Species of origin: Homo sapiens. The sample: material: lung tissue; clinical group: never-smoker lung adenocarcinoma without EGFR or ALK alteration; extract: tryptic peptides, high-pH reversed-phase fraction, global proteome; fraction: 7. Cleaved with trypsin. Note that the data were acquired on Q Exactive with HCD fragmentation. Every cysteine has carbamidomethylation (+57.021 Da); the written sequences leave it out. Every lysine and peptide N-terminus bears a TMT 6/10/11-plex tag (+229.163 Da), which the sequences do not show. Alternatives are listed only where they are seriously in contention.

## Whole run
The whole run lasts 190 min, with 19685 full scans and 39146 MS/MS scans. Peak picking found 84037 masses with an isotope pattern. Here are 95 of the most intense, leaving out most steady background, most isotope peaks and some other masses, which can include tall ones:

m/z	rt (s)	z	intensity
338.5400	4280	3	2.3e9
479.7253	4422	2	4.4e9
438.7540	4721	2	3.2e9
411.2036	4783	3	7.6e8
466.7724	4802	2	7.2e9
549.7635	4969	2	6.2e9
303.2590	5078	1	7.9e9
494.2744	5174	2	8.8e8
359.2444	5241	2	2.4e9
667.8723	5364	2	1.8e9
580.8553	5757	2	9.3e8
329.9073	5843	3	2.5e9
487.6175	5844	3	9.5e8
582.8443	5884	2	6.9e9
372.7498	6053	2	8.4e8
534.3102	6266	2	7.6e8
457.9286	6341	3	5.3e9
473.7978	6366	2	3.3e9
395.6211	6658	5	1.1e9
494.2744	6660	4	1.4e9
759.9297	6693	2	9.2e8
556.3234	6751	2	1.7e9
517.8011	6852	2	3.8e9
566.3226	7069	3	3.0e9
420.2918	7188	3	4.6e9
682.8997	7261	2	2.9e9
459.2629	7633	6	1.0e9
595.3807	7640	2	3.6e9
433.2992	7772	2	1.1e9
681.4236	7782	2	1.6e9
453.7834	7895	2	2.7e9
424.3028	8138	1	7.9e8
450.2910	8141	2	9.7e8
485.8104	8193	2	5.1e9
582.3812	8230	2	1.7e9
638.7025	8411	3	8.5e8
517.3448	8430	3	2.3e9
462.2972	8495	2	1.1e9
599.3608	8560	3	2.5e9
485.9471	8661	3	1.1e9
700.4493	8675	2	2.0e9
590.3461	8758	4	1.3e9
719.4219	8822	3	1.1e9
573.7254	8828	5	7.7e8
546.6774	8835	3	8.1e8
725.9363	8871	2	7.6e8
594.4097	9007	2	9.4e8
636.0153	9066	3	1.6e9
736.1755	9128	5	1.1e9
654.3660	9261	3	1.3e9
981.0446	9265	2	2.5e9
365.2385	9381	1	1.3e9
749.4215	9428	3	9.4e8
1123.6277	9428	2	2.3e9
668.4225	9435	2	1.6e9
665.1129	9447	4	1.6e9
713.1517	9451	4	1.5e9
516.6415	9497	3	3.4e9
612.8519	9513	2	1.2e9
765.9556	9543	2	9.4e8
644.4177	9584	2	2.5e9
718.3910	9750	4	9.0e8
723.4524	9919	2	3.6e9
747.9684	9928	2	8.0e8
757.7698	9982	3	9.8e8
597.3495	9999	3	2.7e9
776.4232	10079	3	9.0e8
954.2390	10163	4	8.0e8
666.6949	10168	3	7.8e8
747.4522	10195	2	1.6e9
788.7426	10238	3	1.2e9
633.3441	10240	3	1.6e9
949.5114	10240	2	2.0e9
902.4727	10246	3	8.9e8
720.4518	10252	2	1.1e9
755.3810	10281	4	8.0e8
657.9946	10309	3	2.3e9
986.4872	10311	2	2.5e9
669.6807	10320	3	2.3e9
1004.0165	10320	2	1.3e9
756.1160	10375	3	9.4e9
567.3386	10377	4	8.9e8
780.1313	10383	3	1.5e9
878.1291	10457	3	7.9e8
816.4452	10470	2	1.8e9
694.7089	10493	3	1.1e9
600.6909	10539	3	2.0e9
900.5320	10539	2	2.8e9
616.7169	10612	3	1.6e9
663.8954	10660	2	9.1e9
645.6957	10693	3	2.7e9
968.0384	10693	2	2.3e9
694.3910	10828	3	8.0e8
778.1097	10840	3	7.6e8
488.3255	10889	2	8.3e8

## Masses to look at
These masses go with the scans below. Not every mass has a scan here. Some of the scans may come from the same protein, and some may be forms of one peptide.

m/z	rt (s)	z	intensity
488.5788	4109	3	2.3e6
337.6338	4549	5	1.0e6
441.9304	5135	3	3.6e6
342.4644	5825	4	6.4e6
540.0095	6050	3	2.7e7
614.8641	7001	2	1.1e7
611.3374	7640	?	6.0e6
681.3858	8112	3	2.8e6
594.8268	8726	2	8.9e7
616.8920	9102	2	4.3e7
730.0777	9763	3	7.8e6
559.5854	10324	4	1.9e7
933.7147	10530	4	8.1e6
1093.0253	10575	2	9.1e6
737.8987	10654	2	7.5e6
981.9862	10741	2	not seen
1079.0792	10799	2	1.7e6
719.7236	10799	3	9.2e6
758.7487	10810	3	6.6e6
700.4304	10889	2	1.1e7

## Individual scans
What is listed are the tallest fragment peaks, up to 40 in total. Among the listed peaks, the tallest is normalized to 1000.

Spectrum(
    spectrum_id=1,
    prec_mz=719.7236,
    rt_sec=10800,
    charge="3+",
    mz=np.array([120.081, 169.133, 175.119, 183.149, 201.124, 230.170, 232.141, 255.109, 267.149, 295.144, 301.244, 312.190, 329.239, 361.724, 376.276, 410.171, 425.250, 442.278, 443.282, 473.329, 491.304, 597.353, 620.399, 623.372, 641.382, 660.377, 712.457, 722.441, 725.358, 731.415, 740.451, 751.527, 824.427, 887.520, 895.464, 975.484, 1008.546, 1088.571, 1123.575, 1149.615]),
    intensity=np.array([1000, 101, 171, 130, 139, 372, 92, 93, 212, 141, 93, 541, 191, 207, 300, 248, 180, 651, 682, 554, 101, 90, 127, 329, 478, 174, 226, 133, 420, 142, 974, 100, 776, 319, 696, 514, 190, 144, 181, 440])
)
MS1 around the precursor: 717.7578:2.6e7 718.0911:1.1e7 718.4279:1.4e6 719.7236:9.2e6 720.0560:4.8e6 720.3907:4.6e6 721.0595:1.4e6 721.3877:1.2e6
Peak labels:
175.119,y1
232.141,y2
442.278,y4
725.358,y7
824.427,y8
895.464,y9
1008.546,y10
1123.575,y11
329.239,b1
443.282,b2
641.382,b4
740.451,b5
887.520,b6
1149.615,b8
425.250,y4-NH3
623.372,b4-H2O
722.441,b5-H2O
301.244,a1
712.457,a5
201.124,int(TV)
267.149,int(FF-CO)
295.144,int(FF)
410.171,int(FFD)
120.081,imm F
230.170,cleaved tag
Likeliest peptide: VNPTVFFDIAVD[-18.0106]GEPLGR [tentative]; alternatively VNPTVFFDIAVDGE[-18.0106]PLGR [doubtful]
From: Peptidyl-prolyl cis-trans isomerase A (PPIA, P62937)

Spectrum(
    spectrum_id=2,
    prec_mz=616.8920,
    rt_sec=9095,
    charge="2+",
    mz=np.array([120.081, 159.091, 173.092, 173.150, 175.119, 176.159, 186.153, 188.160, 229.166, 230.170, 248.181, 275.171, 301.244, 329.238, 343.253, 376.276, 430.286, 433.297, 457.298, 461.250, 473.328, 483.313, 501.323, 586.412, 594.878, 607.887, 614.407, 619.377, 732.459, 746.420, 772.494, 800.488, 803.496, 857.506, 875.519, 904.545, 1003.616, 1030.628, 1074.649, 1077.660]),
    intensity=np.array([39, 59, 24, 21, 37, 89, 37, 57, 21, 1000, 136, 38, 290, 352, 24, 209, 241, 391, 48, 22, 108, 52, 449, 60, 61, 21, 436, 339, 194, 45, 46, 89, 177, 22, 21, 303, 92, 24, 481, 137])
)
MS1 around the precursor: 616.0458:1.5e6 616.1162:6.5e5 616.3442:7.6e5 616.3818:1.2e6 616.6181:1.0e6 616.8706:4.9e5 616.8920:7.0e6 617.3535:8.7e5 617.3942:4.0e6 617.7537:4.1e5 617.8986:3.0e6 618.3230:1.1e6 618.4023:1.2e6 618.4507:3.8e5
Peak labels:
376.276,y1
433.297,y2
619.377,y3
732.459,y4
803.496,y5
904.545,y6
329.238,b1
430.286,b2
501.323,b3
614.407,b4
800.488,b5
857.506,b6
483.313,b3-H2O
301.244,a1
473.328,a3
586.412,a4
772.494,a5
607.887,precursor-H2O++
173.092,int(TA)
159.091,imm W
230.170,cleaved tag
Likeliest peptide: VTALWGK [confident]
From: Hemoglobin subunit beta (HBB, P68871) (or a close relative)

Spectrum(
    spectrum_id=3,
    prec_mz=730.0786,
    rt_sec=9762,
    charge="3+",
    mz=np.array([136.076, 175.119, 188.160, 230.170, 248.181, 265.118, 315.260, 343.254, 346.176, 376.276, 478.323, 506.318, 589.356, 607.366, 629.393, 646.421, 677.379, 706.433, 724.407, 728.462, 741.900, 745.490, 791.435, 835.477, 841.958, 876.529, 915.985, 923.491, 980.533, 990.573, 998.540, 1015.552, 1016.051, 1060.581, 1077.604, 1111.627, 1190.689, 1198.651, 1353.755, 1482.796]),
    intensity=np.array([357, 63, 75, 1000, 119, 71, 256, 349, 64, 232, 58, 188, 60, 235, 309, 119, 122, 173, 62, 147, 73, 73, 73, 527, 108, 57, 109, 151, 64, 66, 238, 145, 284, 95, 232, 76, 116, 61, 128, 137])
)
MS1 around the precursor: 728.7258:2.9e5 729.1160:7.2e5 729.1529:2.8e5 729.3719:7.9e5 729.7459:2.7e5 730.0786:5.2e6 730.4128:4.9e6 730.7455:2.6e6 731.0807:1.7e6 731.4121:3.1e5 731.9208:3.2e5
Peak labels:
376.276,y1
646.421,y4
745.490,y5
876.529,y6
990.573,y7
1077.604,y8
1190.689,y9
1353.755,y10
677.379,y10++
1482.796,y11
741.900,y11++
791.435,y12++
841.958,y13++
923.491,y14++
343.254,b1
506.318,b2
607.366,b3
706.433,b4
835.477,b5
998.540,b6
1111.627,b7
1198.651,b8
629.393,y4-NH3
728.462,y5-NH3
1060.581,y8-NH3
589.356,b3-H2O
980.533,b6-H2O
315.260,a1
478.323,a2
724.407,precursor-NH3+++
265.118,int(YT)
136.076,imm Y
230.170,cleaved tag
Likeliest peptide: LYTVEYLSNMVGGRK [confident]
From: Bleomycin hydrolase (BLMH, Q13867)

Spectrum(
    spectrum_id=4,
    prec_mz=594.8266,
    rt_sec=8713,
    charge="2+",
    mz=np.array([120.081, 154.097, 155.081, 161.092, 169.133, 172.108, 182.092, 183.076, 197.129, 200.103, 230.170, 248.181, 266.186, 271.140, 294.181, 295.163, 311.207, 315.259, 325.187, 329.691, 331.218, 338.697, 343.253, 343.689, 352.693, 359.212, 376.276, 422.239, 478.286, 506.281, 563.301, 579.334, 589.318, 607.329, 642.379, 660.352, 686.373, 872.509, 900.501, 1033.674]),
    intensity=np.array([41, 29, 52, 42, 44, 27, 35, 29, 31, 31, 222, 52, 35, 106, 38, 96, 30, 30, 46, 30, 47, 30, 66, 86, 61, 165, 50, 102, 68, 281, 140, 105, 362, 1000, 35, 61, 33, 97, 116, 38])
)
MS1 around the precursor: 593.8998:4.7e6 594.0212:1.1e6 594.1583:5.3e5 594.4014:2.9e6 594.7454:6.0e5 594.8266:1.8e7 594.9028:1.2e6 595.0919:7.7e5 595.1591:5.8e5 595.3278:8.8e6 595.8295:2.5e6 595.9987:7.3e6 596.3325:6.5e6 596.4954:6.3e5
Peak labels:
161.092,y2
359.212,b1
506.281,b2
607.329,b3
900.501,b6
271.140,y3-H2O
589.318,b3-H2O
686.373,b4-H2O
331.218,a1
478.286,a2
579.334,a3
872.509,a6
169.133,int(PV-CO)
172.108,int(QA-CO)
197.129,int(PV)
200.103,int(QA)
294.181,int(PPV)
325.187,int(PVQ)
422.239,int(PPVQ)
120.081,imm F
230.170,cleaved tag
Likeliest peptide: EFTPPVQAA [confident]
From: Hemoglobin subunit beta (HBB, P68871) (or a close relative)

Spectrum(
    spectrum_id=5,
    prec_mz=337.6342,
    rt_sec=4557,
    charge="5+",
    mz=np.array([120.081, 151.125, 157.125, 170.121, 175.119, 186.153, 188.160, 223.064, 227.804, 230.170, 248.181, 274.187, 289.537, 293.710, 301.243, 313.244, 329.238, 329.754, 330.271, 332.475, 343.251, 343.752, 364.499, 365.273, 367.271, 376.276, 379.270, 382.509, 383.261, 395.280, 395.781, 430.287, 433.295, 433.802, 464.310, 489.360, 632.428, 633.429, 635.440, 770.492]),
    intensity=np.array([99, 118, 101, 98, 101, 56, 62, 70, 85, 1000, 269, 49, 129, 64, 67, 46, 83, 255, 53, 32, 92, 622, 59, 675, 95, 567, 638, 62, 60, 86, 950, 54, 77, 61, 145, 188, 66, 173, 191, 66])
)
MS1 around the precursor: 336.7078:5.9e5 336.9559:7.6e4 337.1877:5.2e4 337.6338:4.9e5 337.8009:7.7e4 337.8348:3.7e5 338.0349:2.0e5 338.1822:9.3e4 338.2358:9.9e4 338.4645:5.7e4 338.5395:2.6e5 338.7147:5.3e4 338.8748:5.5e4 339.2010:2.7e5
Peak labels:
376.276,y1
367.271,y2++
395.781,y3++
464.310,y4++
329.238,b1
343.752,b2++
379.270,b3++
301.243,a1
230.170,cleaved tag
Likeliest peptide: VKAHGKK [confident]
From: Hemoglobin subunit beta (HBB, P68871) (or a close relative)

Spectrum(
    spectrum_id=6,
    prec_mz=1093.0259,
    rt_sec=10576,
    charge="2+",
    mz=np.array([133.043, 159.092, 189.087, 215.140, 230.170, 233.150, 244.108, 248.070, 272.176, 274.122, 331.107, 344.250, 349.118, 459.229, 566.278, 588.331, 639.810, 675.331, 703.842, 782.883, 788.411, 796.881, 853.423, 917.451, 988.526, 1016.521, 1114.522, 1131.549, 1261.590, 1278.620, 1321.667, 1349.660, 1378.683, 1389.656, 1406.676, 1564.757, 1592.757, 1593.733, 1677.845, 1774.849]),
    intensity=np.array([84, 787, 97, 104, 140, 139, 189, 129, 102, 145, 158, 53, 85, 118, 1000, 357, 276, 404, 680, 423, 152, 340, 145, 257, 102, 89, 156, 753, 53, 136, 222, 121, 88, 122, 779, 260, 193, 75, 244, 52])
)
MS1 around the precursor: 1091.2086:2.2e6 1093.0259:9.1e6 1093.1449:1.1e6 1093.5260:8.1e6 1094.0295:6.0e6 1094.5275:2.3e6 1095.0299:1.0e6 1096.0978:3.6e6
Peak labels:
233.150,y2
588.331,b3
788.411,b5
917.451,b6
1016.521,b7
1131.549,b8
566.278,b8++
1278.620,b9
639.810,b9++
1349.660,b10
675.331,b10++
1406.676,b11
703.842,b11++
1592.757,b12
796.881,b12++
853.423,b13++
215.140,y2-H2O
1114.522,b8-NH3
1261.590,b9-NH3
1389.656,b11-NH3
988.526,a7
1321.667,a10
1378.683,a11
1564.757,a12
189.087,int(ST)
244.108,int(GW)
248.070,int(CS)
274.122,int(LC)
331.107,int(CST-H2O)
349.118,int(CST)
133.043,imm C(cam)
159.092,imm W
230.170,cleaved tag
Likeliest peptide: RSDAEEVDFAGWLCSTI [confident]
From: Dual specificity mitogen-activated protein kinase kinase 1 (MAP2K1, Q02750)

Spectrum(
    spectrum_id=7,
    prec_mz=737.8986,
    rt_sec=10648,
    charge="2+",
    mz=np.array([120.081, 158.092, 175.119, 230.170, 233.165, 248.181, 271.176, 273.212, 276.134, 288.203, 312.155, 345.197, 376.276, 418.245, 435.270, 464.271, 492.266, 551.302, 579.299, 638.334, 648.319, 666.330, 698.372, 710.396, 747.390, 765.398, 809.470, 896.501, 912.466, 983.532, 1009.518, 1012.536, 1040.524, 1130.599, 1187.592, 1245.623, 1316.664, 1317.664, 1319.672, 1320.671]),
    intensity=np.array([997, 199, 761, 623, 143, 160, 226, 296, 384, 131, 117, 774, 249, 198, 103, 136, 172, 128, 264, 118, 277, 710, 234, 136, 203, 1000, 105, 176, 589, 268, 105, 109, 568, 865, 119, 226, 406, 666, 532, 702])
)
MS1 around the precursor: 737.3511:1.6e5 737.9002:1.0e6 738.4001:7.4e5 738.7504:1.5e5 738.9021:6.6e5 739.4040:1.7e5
Peak labels:
175.119,y1
288.203,y2
435.270,y3
710.396,y5
809.470,y6
896.501,y7
983.532,y8
1130.599,y9
345.197,b1
492.266,b2
579.299,b3
666.330,b4
765.398,b5
912.466,b6
1040.524,b7
1187.592,b8
158.092,y1-NH3
271.176,y2-NH3
418.245,y3-NH3
648.319,b4-H2O
747.390,b5-H2O
464.271,a2
551.302,a3
638.334,a4
1012.536,a7
276.134,int(FQ)
120.081,imm F
230.170,cleaved tag
Likeliest peptide: DFSSVFQFLR [confident]
From: 3-hydroxyisobutyrate dehydrogenase, mitochondrial (HIBADH, P31937)

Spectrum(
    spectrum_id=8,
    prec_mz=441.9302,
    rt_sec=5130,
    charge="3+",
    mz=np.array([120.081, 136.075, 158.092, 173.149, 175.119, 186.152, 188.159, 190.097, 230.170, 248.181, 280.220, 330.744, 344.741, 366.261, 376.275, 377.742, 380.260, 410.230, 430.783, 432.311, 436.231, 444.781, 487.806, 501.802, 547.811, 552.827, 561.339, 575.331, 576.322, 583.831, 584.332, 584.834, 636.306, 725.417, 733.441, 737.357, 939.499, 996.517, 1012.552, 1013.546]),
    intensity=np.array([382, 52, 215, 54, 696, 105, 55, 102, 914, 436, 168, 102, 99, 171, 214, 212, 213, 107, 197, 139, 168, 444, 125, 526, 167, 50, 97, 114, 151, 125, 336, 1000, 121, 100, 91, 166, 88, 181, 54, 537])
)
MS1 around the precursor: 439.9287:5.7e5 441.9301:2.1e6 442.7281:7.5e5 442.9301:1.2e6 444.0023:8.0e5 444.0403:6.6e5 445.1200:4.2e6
Peak labels:
175.119,y1
436.231,y3
636.306,y5
737.357,y6
344.741,b2++
380.260,b3++
444.781,b4++
501.802,b5++
575.331,b6++
158.092,y1-NH3
120.081,imm F
230.170,cleaved tag
Likeliest peptide: KTAENFR [confident]
From: Peptidyl-prolyl cis-trans isomerase A (PPIA, P62937) (or a close relative)

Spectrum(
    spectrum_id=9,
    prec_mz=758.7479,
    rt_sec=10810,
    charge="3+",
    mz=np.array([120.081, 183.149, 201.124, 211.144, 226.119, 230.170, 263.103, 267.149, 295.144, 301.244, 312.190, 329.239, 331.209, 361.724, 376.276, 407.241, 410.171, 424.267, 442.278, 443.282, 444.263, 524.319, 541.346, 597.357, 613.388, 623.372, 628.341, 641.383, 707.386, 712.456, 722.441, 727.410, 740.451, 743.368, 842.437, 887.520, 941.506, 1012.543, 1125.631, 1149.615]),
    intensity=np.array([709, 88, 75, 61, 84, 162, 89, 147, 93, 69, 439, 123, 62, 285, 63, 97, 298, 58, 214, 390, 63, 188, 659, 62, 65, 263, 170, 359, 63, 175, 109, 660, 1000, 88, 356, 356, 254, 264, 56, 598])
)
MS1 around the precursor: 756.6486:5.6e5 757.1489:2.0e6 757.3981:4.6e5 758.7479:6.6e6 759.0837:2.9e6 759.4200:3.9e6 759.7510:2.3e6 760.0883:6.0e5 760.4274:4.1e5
Peak labels:
331.209,y3
541.346,y5
727.410,y7
842.437,y8
941.506,y9
1012.543,y10
1125.631,y11
329.239,b1
443.282,b2
641.383,b4
740.451,b5
887.520,b6
1149.615,b8
524.319,y5-NH3
623.372,b4-H2O
722.441,b5-H2O
301.244,a1
613.388,a4
712.456,a5
183.149,int(PL-CO)
201.124,int(TV)
211.144,int(PL)
263.103,int(FD)
267.149,int(FF-CO)
295.144,int(FF)
410.171,int(FFD)
424.267,int(PLGR)
120.081,imm F
230.170,cleaved tag
Likeliest peptide: VNPTVFFDIAVDGEPLGRV [confident]
From: Peptidyl-prolyl cis-trans isomerase A (PPIA, P62937)

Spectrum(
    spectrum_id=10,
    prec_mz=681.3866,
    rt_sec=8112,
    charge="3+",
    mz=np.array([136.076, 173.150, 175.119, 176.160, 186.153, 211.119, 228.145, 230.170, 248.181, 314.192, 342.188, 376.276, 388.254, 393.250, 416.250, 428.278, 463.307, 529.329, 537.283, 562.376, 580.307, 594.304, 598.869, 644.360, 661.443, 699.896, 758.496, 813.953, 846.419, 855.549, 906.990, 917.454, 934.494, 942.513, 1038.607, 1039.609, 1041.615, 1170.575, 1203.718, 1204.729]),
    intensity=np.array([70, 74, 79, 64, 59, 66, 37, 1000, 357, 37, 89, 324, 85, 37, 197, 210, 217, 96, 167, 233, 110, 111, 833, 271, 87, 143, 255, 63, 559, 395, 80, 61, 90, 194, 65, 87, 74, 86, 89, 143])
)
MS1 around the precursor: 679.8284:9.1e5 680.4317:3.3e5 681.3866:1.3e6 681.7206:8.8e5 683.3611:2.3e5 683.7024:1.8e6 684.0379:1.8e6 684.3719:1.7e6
Peak labels:
376.276,y1
463.307,y2
562.376,y3
661.443,y4
758.496,y5
855.549,y6
428.278,y6++
598.869,y9++
699.896,y11++
813.953,y13++
416.250,b1
529.329,b2
644.360,b3
846.419,b5
917.454,b6
537.283,b7++
594.304,b8++
1170.575,b8-NH3
388.254,a1
228.145,int(AR)
342.188,int(ARN)
393.250,int(PPVV)
230.170,cleaved tag
Likeliest peptide: WLDSDARNPPVVSK [confident]
From: Bifunctional epoxide hydrolase 2 (EPHX2, P34913)

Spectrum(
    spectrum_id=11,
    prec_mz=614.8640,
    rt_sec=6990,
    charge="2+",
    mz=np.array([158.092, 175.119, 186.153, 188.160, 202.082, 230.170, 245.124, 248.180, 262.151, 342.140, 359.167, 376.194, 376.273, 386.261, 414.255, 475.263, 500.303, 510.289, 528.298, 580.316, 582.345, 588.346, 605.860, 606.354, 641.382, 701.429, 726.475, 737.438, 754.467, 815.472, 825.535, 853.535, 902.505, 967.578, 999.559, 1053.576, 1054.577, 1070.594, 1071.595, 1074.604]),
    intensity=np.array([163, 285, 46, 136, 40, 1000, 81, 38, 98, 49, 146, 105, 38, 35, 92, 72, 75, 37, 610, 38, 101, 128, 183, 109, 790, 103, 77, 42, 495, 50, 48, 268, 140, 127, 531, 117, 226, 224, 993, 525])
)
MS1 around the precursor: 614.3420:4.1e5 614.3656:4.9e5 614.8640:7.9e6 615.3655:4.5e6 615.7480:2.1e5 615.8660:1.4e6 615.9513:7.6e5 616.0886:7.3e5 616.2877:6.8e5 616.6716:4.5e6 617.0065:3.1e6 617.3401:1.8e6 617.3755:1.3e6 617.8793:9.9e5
Peak labels:
175.119,y1
262.151,y2
376.194,y3
475.263,y4
588.346,y5
701.429,y6
815.472,y7
902.505,y8
414.255,b2
528.298,b3
641.382,b4
754.467,b5
853.535,b6
967.578,b7
158.092,y1-NH3
245.124,y2-NH3
359.167,y3-NH3
510.289,b3-H2O
737.438,b5-NH3
386.261,a2
500.303,a3
726.475,a5
825.535,a6
605.860,precursor-H2O++
606.354,precursor-NH3++
202.082,int(SN)
230.170,cleaved tag
Likeliest peptide: PSNILVNSR [confident]
From: Dual specificity mitogen-activated protein kinase kinase 1 (MAP2K1, Q02750) (or a close relative)

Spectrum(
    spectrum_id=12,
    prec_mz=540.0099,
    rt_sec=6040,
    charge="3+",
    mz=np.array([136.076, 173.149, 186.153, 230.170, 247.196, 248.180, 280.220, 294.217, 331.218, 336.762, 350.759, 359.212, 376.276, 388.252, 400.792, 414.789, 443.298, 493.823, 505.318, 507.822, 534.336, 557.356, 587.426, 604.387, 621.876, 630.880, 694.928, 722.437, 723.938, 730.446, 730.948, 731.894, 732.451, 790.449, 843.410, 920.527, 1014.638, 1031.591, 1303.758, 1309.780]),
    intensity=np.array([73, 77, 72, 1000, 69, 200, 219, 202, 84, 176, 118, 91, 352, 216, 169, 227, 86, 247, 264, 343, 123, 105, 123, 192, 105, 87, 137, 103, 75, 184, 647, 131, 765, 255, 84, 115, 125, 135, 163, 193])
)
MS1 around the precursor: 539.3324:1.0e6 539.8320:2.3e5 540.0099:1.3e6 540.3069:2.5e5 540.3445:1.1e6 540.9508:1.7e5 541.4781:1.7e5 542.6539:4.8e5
Peak labels:
376.276,y1
505.318,y2
604.387,y3
790.449,y5
1031.591,y7
587.426,b1
294.217,b1++
350.759,b2++
414.789,b3++
443.298,b4++
1014.638,b5
507.822,b5++
557.356,b6++
621.876,b7++
534.336,precursor-NH3+++
230.170,cleaved tag
Likeliest peptide: KLQGEVEK [confident]
From: Prefoldin subunit 6 (PFDN6, O15212)

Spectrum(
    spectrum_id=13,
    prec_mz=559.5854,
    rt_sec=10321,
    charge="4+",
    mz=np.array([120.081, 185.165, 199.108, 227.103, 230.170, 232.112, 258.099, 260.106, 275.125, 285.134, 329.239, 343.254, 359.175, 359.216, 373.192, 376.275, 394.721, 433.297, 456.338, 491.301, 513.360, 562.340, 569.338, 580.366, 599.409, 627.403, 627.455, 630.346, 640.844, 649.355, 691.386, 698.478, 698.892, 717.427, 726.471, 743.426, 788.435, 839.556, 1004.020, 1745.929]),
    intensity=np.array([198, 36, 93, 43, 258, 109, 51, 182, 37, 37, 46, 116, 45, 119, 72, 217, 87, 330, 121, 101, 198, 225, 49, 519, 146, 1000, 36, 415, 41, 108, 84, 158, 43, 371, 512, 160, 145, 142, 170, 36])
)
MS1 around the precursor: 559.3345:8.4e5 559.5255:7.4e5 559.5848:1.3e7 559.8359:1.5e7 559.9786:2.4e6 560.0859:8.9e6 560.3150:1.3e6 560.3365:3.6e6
Peak labels:
376.275,y1
433.297,y2
580.366,y3
717.427,y4
359.216,y4++
569.338,y8++
649.355,y9++
698.892,y10++
343.254,b1
456.338,b2
513.360,b3
627.403,b4
726.471,b5
839.556,b6
640.844,y9-NH3++
599.409,a4
698.478,a5
232.112,int(VC-CO)
260.106,int(VC)
275.125,int(HH)
285.134,int(HF)
359.175,int(VCV)
373.192,int(LVC)
120.081,imm F
230.170,cleaved tag
Likeliest peptide: LLGNVLVCVLAHHFGK [confident]
From: Hemoglobin subunit beta (HBB, P68871) (or a close relative)
Another precursor seems to contribute: VWDLFPEADK, charge 3, m/z 559.98; its peaks: y2 491.301, y3 562.340, b3 630.346, y4 691.386, b4 743.426, y5 788.435

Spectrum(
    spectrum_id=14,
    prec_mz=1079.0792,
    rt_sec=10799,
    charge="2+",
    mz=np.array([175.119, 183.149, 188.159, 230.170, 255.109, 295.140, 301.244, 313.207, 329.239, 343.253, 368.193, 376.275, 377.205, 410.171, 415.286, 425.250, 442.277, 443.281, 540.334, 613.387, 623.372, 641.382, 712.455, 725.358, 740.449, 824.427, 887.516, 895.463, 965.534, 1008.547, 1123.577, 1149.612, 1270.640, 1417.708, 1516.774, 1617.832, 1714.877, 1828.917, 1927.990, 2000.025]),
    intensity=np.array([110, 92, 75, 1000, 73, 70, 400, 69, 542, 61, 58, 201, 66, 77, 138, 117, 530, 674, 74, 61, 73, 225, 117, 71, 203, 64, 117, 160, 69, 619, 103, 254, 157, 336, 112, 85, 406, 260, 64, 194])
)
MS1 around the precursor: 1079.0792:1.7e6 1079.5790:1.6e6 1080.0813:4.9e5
Compared with scan 9, the neutral mass is about 117.08 Da lighter. Shared peaks include that scan's b1, b2, b4, b5, b6 and b8. Shifted by that mass: that scan's y8 to 725.358 (y7 here), y9 to 824.427 (y8 here), y10 to 895.463 (y9 here), y11 to 1008.547 (y10 here).
Peak labels:
175.119,y1
442.277,y4
725.358,y7
824.427,y8
895.463,y9
1008.547,y10
1123.577,y11
1270.640,y12
1417.708,y13
1516.774,y14
1617.832,y15
1714.877,y16
1828.917,y17
329.239,b1
443.281,b2
540.334,b3
641.382,b4
740.449,b5
887.516,b6
1149.612,b8
425.250,y4-NH3
623.372,b4-H2O
301.244,a1
415.286,a2
613.387,a4
712.455,a5
410.171,int(FFD)
230.170,cleaved tag
Likeliest peptide: VNPTVFFDIAVD[-18.0106]GEPLGR [tentative]; alternatively VNPTVFFDIAVDGE[-18.0106]PLGR [doubtful]
From: Peptidyl-prolyl cis-trans isomerase A (PPIA, P62937)

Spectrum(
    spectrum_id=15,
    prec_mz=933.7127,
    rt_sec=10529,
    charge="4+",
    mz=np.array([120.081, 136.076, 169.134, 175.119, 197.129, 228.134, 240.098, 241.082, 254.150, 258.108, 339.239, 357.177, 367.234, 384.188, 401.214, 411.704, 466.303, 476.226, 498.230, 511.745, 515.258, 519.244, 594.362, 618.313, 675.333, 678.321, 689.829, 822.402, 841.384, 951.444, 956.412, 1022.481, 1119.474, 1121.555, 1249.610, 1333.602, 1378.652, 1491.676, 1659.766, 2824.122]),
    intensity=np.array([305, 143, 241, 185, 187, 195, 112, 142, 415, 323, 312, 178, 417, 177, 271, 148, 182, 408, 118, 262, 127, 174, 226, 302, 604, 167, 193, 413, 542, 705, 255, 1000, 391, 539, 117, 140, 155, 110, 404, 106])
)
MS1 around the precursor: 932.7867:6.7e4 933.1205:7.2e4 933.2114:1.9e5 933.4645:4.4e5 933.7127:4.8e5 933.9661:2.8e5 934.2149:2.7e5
Peak labels: no assignments
Likeliest peptide: no reliable match

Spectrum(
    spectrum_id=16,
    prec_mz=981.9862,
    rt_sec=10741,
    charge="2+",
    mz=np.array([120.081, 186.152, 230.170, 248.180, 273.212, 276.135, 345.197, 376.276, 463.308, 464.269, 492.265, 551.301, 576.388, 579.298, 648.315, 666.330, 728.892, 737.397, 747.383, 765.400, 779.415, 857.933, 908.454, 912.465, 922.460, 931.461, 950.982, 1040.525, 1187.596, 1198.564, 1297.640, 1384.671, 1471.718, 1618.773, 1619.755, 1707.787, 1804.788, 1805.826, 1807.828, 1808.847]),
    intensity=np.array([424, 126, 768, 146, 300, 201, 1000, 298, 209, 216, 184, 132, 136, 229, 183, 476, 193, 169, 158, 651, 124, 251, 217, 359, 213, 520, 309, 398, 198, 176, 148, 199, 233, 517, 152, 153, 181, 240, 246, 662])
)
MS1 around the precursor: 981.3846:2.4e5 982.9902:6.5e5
Against scan 7, this peptide measures about 488.18 Da heavier. The peaks in common include scan 7's b1, b2, b3, b4, b5, b6, b7 and b8. Moved by the same mass: scan 7's y5 to 1198.564 (y9 here), y6 to 1297.640 (y10 here), y7 to 1384.671 (y11 here), y8 to 1471.718 (y12 here), y9 to 1618.773 (y13 here).
Peak labels:
1198.564,y9
1297.640,y10
1384.671,y11
1471.718,y12
1618.773,y13
345.197,b1
492.265,b2
579.298,b3
666.330,b4
765.400,b5
912.465,b6
1040.525,b7
1187.596,b8
728.892,b10++
857.933,b12++
922.460,b13++
648.315,b4-H2O
747.383,b5-H2O
464.269,a2
551.301,a3
276.135,int(FQ)
120.081,imm F
230.170,cleaved tag
Likeliest peptide: DFSSVFQFLREEET [confident]
From: 3-hydroxyisobutyrate dehydrogenase, mitochondrial (HIBADH, P31937)

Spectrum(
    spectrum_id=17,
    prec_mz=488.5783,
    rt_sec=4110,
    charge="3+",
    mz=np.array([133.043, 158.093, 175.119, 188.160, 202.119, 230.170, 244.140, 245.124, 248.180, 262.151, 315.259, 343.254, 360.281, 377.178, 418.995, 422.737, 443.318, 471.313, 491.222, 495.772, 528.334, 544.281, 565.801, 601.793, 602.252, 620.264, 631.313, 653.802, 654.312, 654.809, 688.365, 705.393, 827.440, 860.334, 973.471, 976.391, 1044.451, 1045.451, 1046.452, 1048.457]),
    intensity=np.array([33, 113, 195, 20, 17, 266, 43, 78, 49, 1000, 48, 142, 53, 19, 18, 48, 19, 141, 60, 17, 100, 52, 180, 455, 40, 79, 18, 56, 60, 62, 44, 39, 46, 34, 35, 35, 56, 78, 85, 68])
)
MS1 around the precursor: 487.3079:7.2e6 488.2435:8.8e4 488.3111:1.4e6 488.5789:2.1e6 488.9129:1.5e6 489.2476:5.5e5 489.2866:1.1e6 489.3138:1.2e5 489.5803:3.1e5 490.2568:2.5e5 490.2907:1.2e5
Peak labels:
175.119,y1
262.151,y2
377.178,y3
491.222,y4
620.264,y5
343.254,b1
471.313,b2
528.334,b3
688.365,b4
422.737,b5++
544.281,b7++
601.793,b8++
158.093,y1-NH3
244.140,y2-H2O
245.124,y2-NH3
602.252,y5-H2O
976.391,y8-NH3
827.440,b5-NH3
315.259,a1
443.318,a2
133.043,imm C(cam)
230.170,cleaved tag
Likeliest peptide: LQGCRENDSR [confident]
From: Polypeptide N-acetylgalactosaminyltransferase 2 (GALNT2, Q10471)

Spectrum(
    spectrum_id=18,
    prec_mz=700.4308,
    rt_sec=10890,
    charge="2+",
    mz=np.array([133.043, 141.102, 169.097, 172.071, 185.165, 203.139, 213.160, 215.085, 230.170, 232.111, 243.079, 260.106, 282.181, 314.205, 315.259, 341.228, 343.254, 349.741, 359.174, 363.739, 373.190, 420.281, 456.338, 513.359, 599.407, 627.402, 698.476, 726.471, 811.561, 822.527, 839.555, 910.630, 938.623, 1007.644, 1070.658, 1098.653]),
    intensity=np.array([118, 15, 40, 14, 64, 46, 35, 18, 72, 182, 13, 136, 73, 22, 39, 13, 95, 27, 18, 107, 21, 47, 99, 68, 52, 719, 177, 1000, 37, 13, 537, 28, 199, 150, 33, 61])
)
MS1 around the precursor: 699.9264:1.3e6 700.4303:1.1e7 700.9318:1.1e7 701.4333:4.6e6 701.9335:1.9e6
Against scan 13, this peptide measures about 835.47 Da lighter. Recurring here: scan 13's b1, b2, b3, b4, b5 and b6.
Peak labels:
203.139,y2
343.254,b1
456.338,b2
513.359,b3
627.402,b4
726.471,b5
839.555,b6
938.623,b7
1098.653,b8
822.527,b6-NH3
315.259,a1
599.407,a4
698.476,a5
811.561,a6
910.630,a7
1070.658,a8
172.071,int(GN)
185.165,int(VL-CO)
213.160,int(VL)
232.111,int(VC-CO)
260.106,int(VC)
359.174,int(VCV)
373.190,int(LVC)
133.043,imm C(cam)
230.170,cleaved tag
Likeliest peptide: LLGNVLVCVLA [confident]
From: Hemoglobin subunit beta (HBB, P68871) (or a close relative)

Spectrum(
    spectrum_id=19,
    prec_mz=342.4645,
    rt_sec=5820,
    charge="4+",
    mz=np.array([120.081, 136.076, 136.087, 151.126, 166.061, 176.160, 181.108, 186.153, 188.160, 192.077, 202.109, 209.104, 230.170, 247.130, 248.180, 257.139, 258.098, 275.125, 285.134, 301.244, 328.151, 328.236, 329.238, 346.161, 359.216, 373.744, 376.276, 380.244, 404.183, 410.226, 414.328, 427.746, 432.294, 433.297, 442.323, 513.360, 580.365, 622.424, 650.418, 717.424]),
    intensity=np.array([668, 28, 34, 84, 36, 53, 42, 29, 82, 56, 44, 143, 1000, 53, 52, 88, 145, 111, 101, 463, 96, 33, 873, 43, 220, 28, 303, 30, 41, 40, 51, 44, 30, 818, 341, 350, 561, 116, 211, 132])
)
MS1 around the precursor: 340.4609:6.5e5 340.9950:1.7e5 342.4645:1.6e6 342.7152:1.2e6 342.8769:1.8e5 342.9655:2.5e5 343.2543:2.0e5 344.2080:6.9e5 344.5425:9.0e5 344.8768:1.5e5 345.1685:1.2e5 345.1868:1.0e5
Against scan 13, this peptide measures about 868.48 Da lighter. Shared peaks include scan 13's y1, y2, y3, y4 and y4++.
Peak labels:
376.276,y1
433.297,y2
580.365,y3
717.424,y4
359.216,y4++
427.746,y5++
329.238,b1
442.323,b2
513.360,b3
650.418,b4
301.244,a1
414.328,a2
622.424,a4
181.108,int(AH-CO)
209.104,int(AH)
247.130,int(HH-CO)
257.139,int(HF-CO)
275.125,int(HH)
285.134,int(HF)
346.161,int(AHH)
120.081,imm F
230.170,cleaved tag
Likeliest peptide: VLAHHFGK [confident]
From: Hemoglobin subunit beta (HBB, P68871) (or a close relative)

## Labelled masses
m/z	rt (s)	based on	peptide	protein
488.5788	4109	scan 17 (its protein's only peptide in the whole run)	LQGCRENDSR	GALNT2 (rests on one peptide)
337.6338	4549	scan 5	VKAHGKK	HBB (or a close relative)
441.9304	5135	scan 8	KTAENFR	PPIA (or a close relative)
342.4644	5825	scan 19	VLAHHFGK	HBB (or a close relative)
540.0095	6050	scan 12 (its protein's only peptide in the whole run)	KLQGEVEK	PFDN6 (rests on one peptide)
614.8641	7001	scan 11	PSNILVNSR	MAP2K1 (or a close relative)
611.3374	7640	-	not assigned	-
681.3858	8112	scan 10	WLDSDARNPPVVSK	EPHX2
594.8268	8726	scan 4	EFTPPVQAA	HBB (or a close relative)
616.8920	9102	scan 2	VTALWGK	HBB (or a close relative)
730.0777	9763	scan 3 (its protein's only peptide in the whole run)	LYTVEYLSNMVGGRK	BLMH (rests on one peptide)
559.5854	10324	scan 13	LLGNVLVCVLAHHFGK	HBB (or a close relative)
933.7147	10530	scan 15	not assigned	-
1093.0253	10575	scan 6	RSDAEEVDFAGWLCSTI	MAP2K1
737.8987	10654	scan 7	DFSSVFQFLR	HIBADH
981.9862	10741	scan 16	DFSSVFQFLREEET	HIBADH
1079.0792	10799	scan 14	VNPTVFFDIAVD[-18.0106]GEPLGR (site uncertain)	PPIA
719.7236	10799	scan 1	VNPTVFFDIAVD[-18.0106]GEPLGR (site uncertain)	PPIA
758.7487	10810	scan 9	VNPTVFFDIAVDGEPLGRV	PPIA
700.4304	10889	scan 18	LLGNVLVCVLA	HBB (or a close relative)

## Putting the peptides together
- Scans 1, 8, 9 and 14: 3 peptides of Peptidyl-prolyl cis-trans isomerase A (PPIA, P62937). These scans cover residues 2-20 and 31-37 of its 165 residues. 1 of the peptides could also come from a close relative.
- Scans 2, 4, 5, 13, 18 and 19: 6 peptides of Hemoglobin subunit beta (HBB, P68871). These scans cover residues 12-18, 61-67 and 106-130 of its 147 residues. 2 of the peptides could also come from a close relative.
- Scans 6 and 11: 2 peptides of Dual specificity mitogen-activated protein kinase kinase 1 (MAP2K1, Q02750). These scans cover residues 193-201 and 363-379 of its 393 residues. 1 of the peptides could also come from a close relative.
- Scans 7 and 16: 2 peptides of 3-hydroxyisobutyrate dehydrogenase, mitochondrial (HIBADH, P31937). These scans cover residues 322-335 of its 336 residues.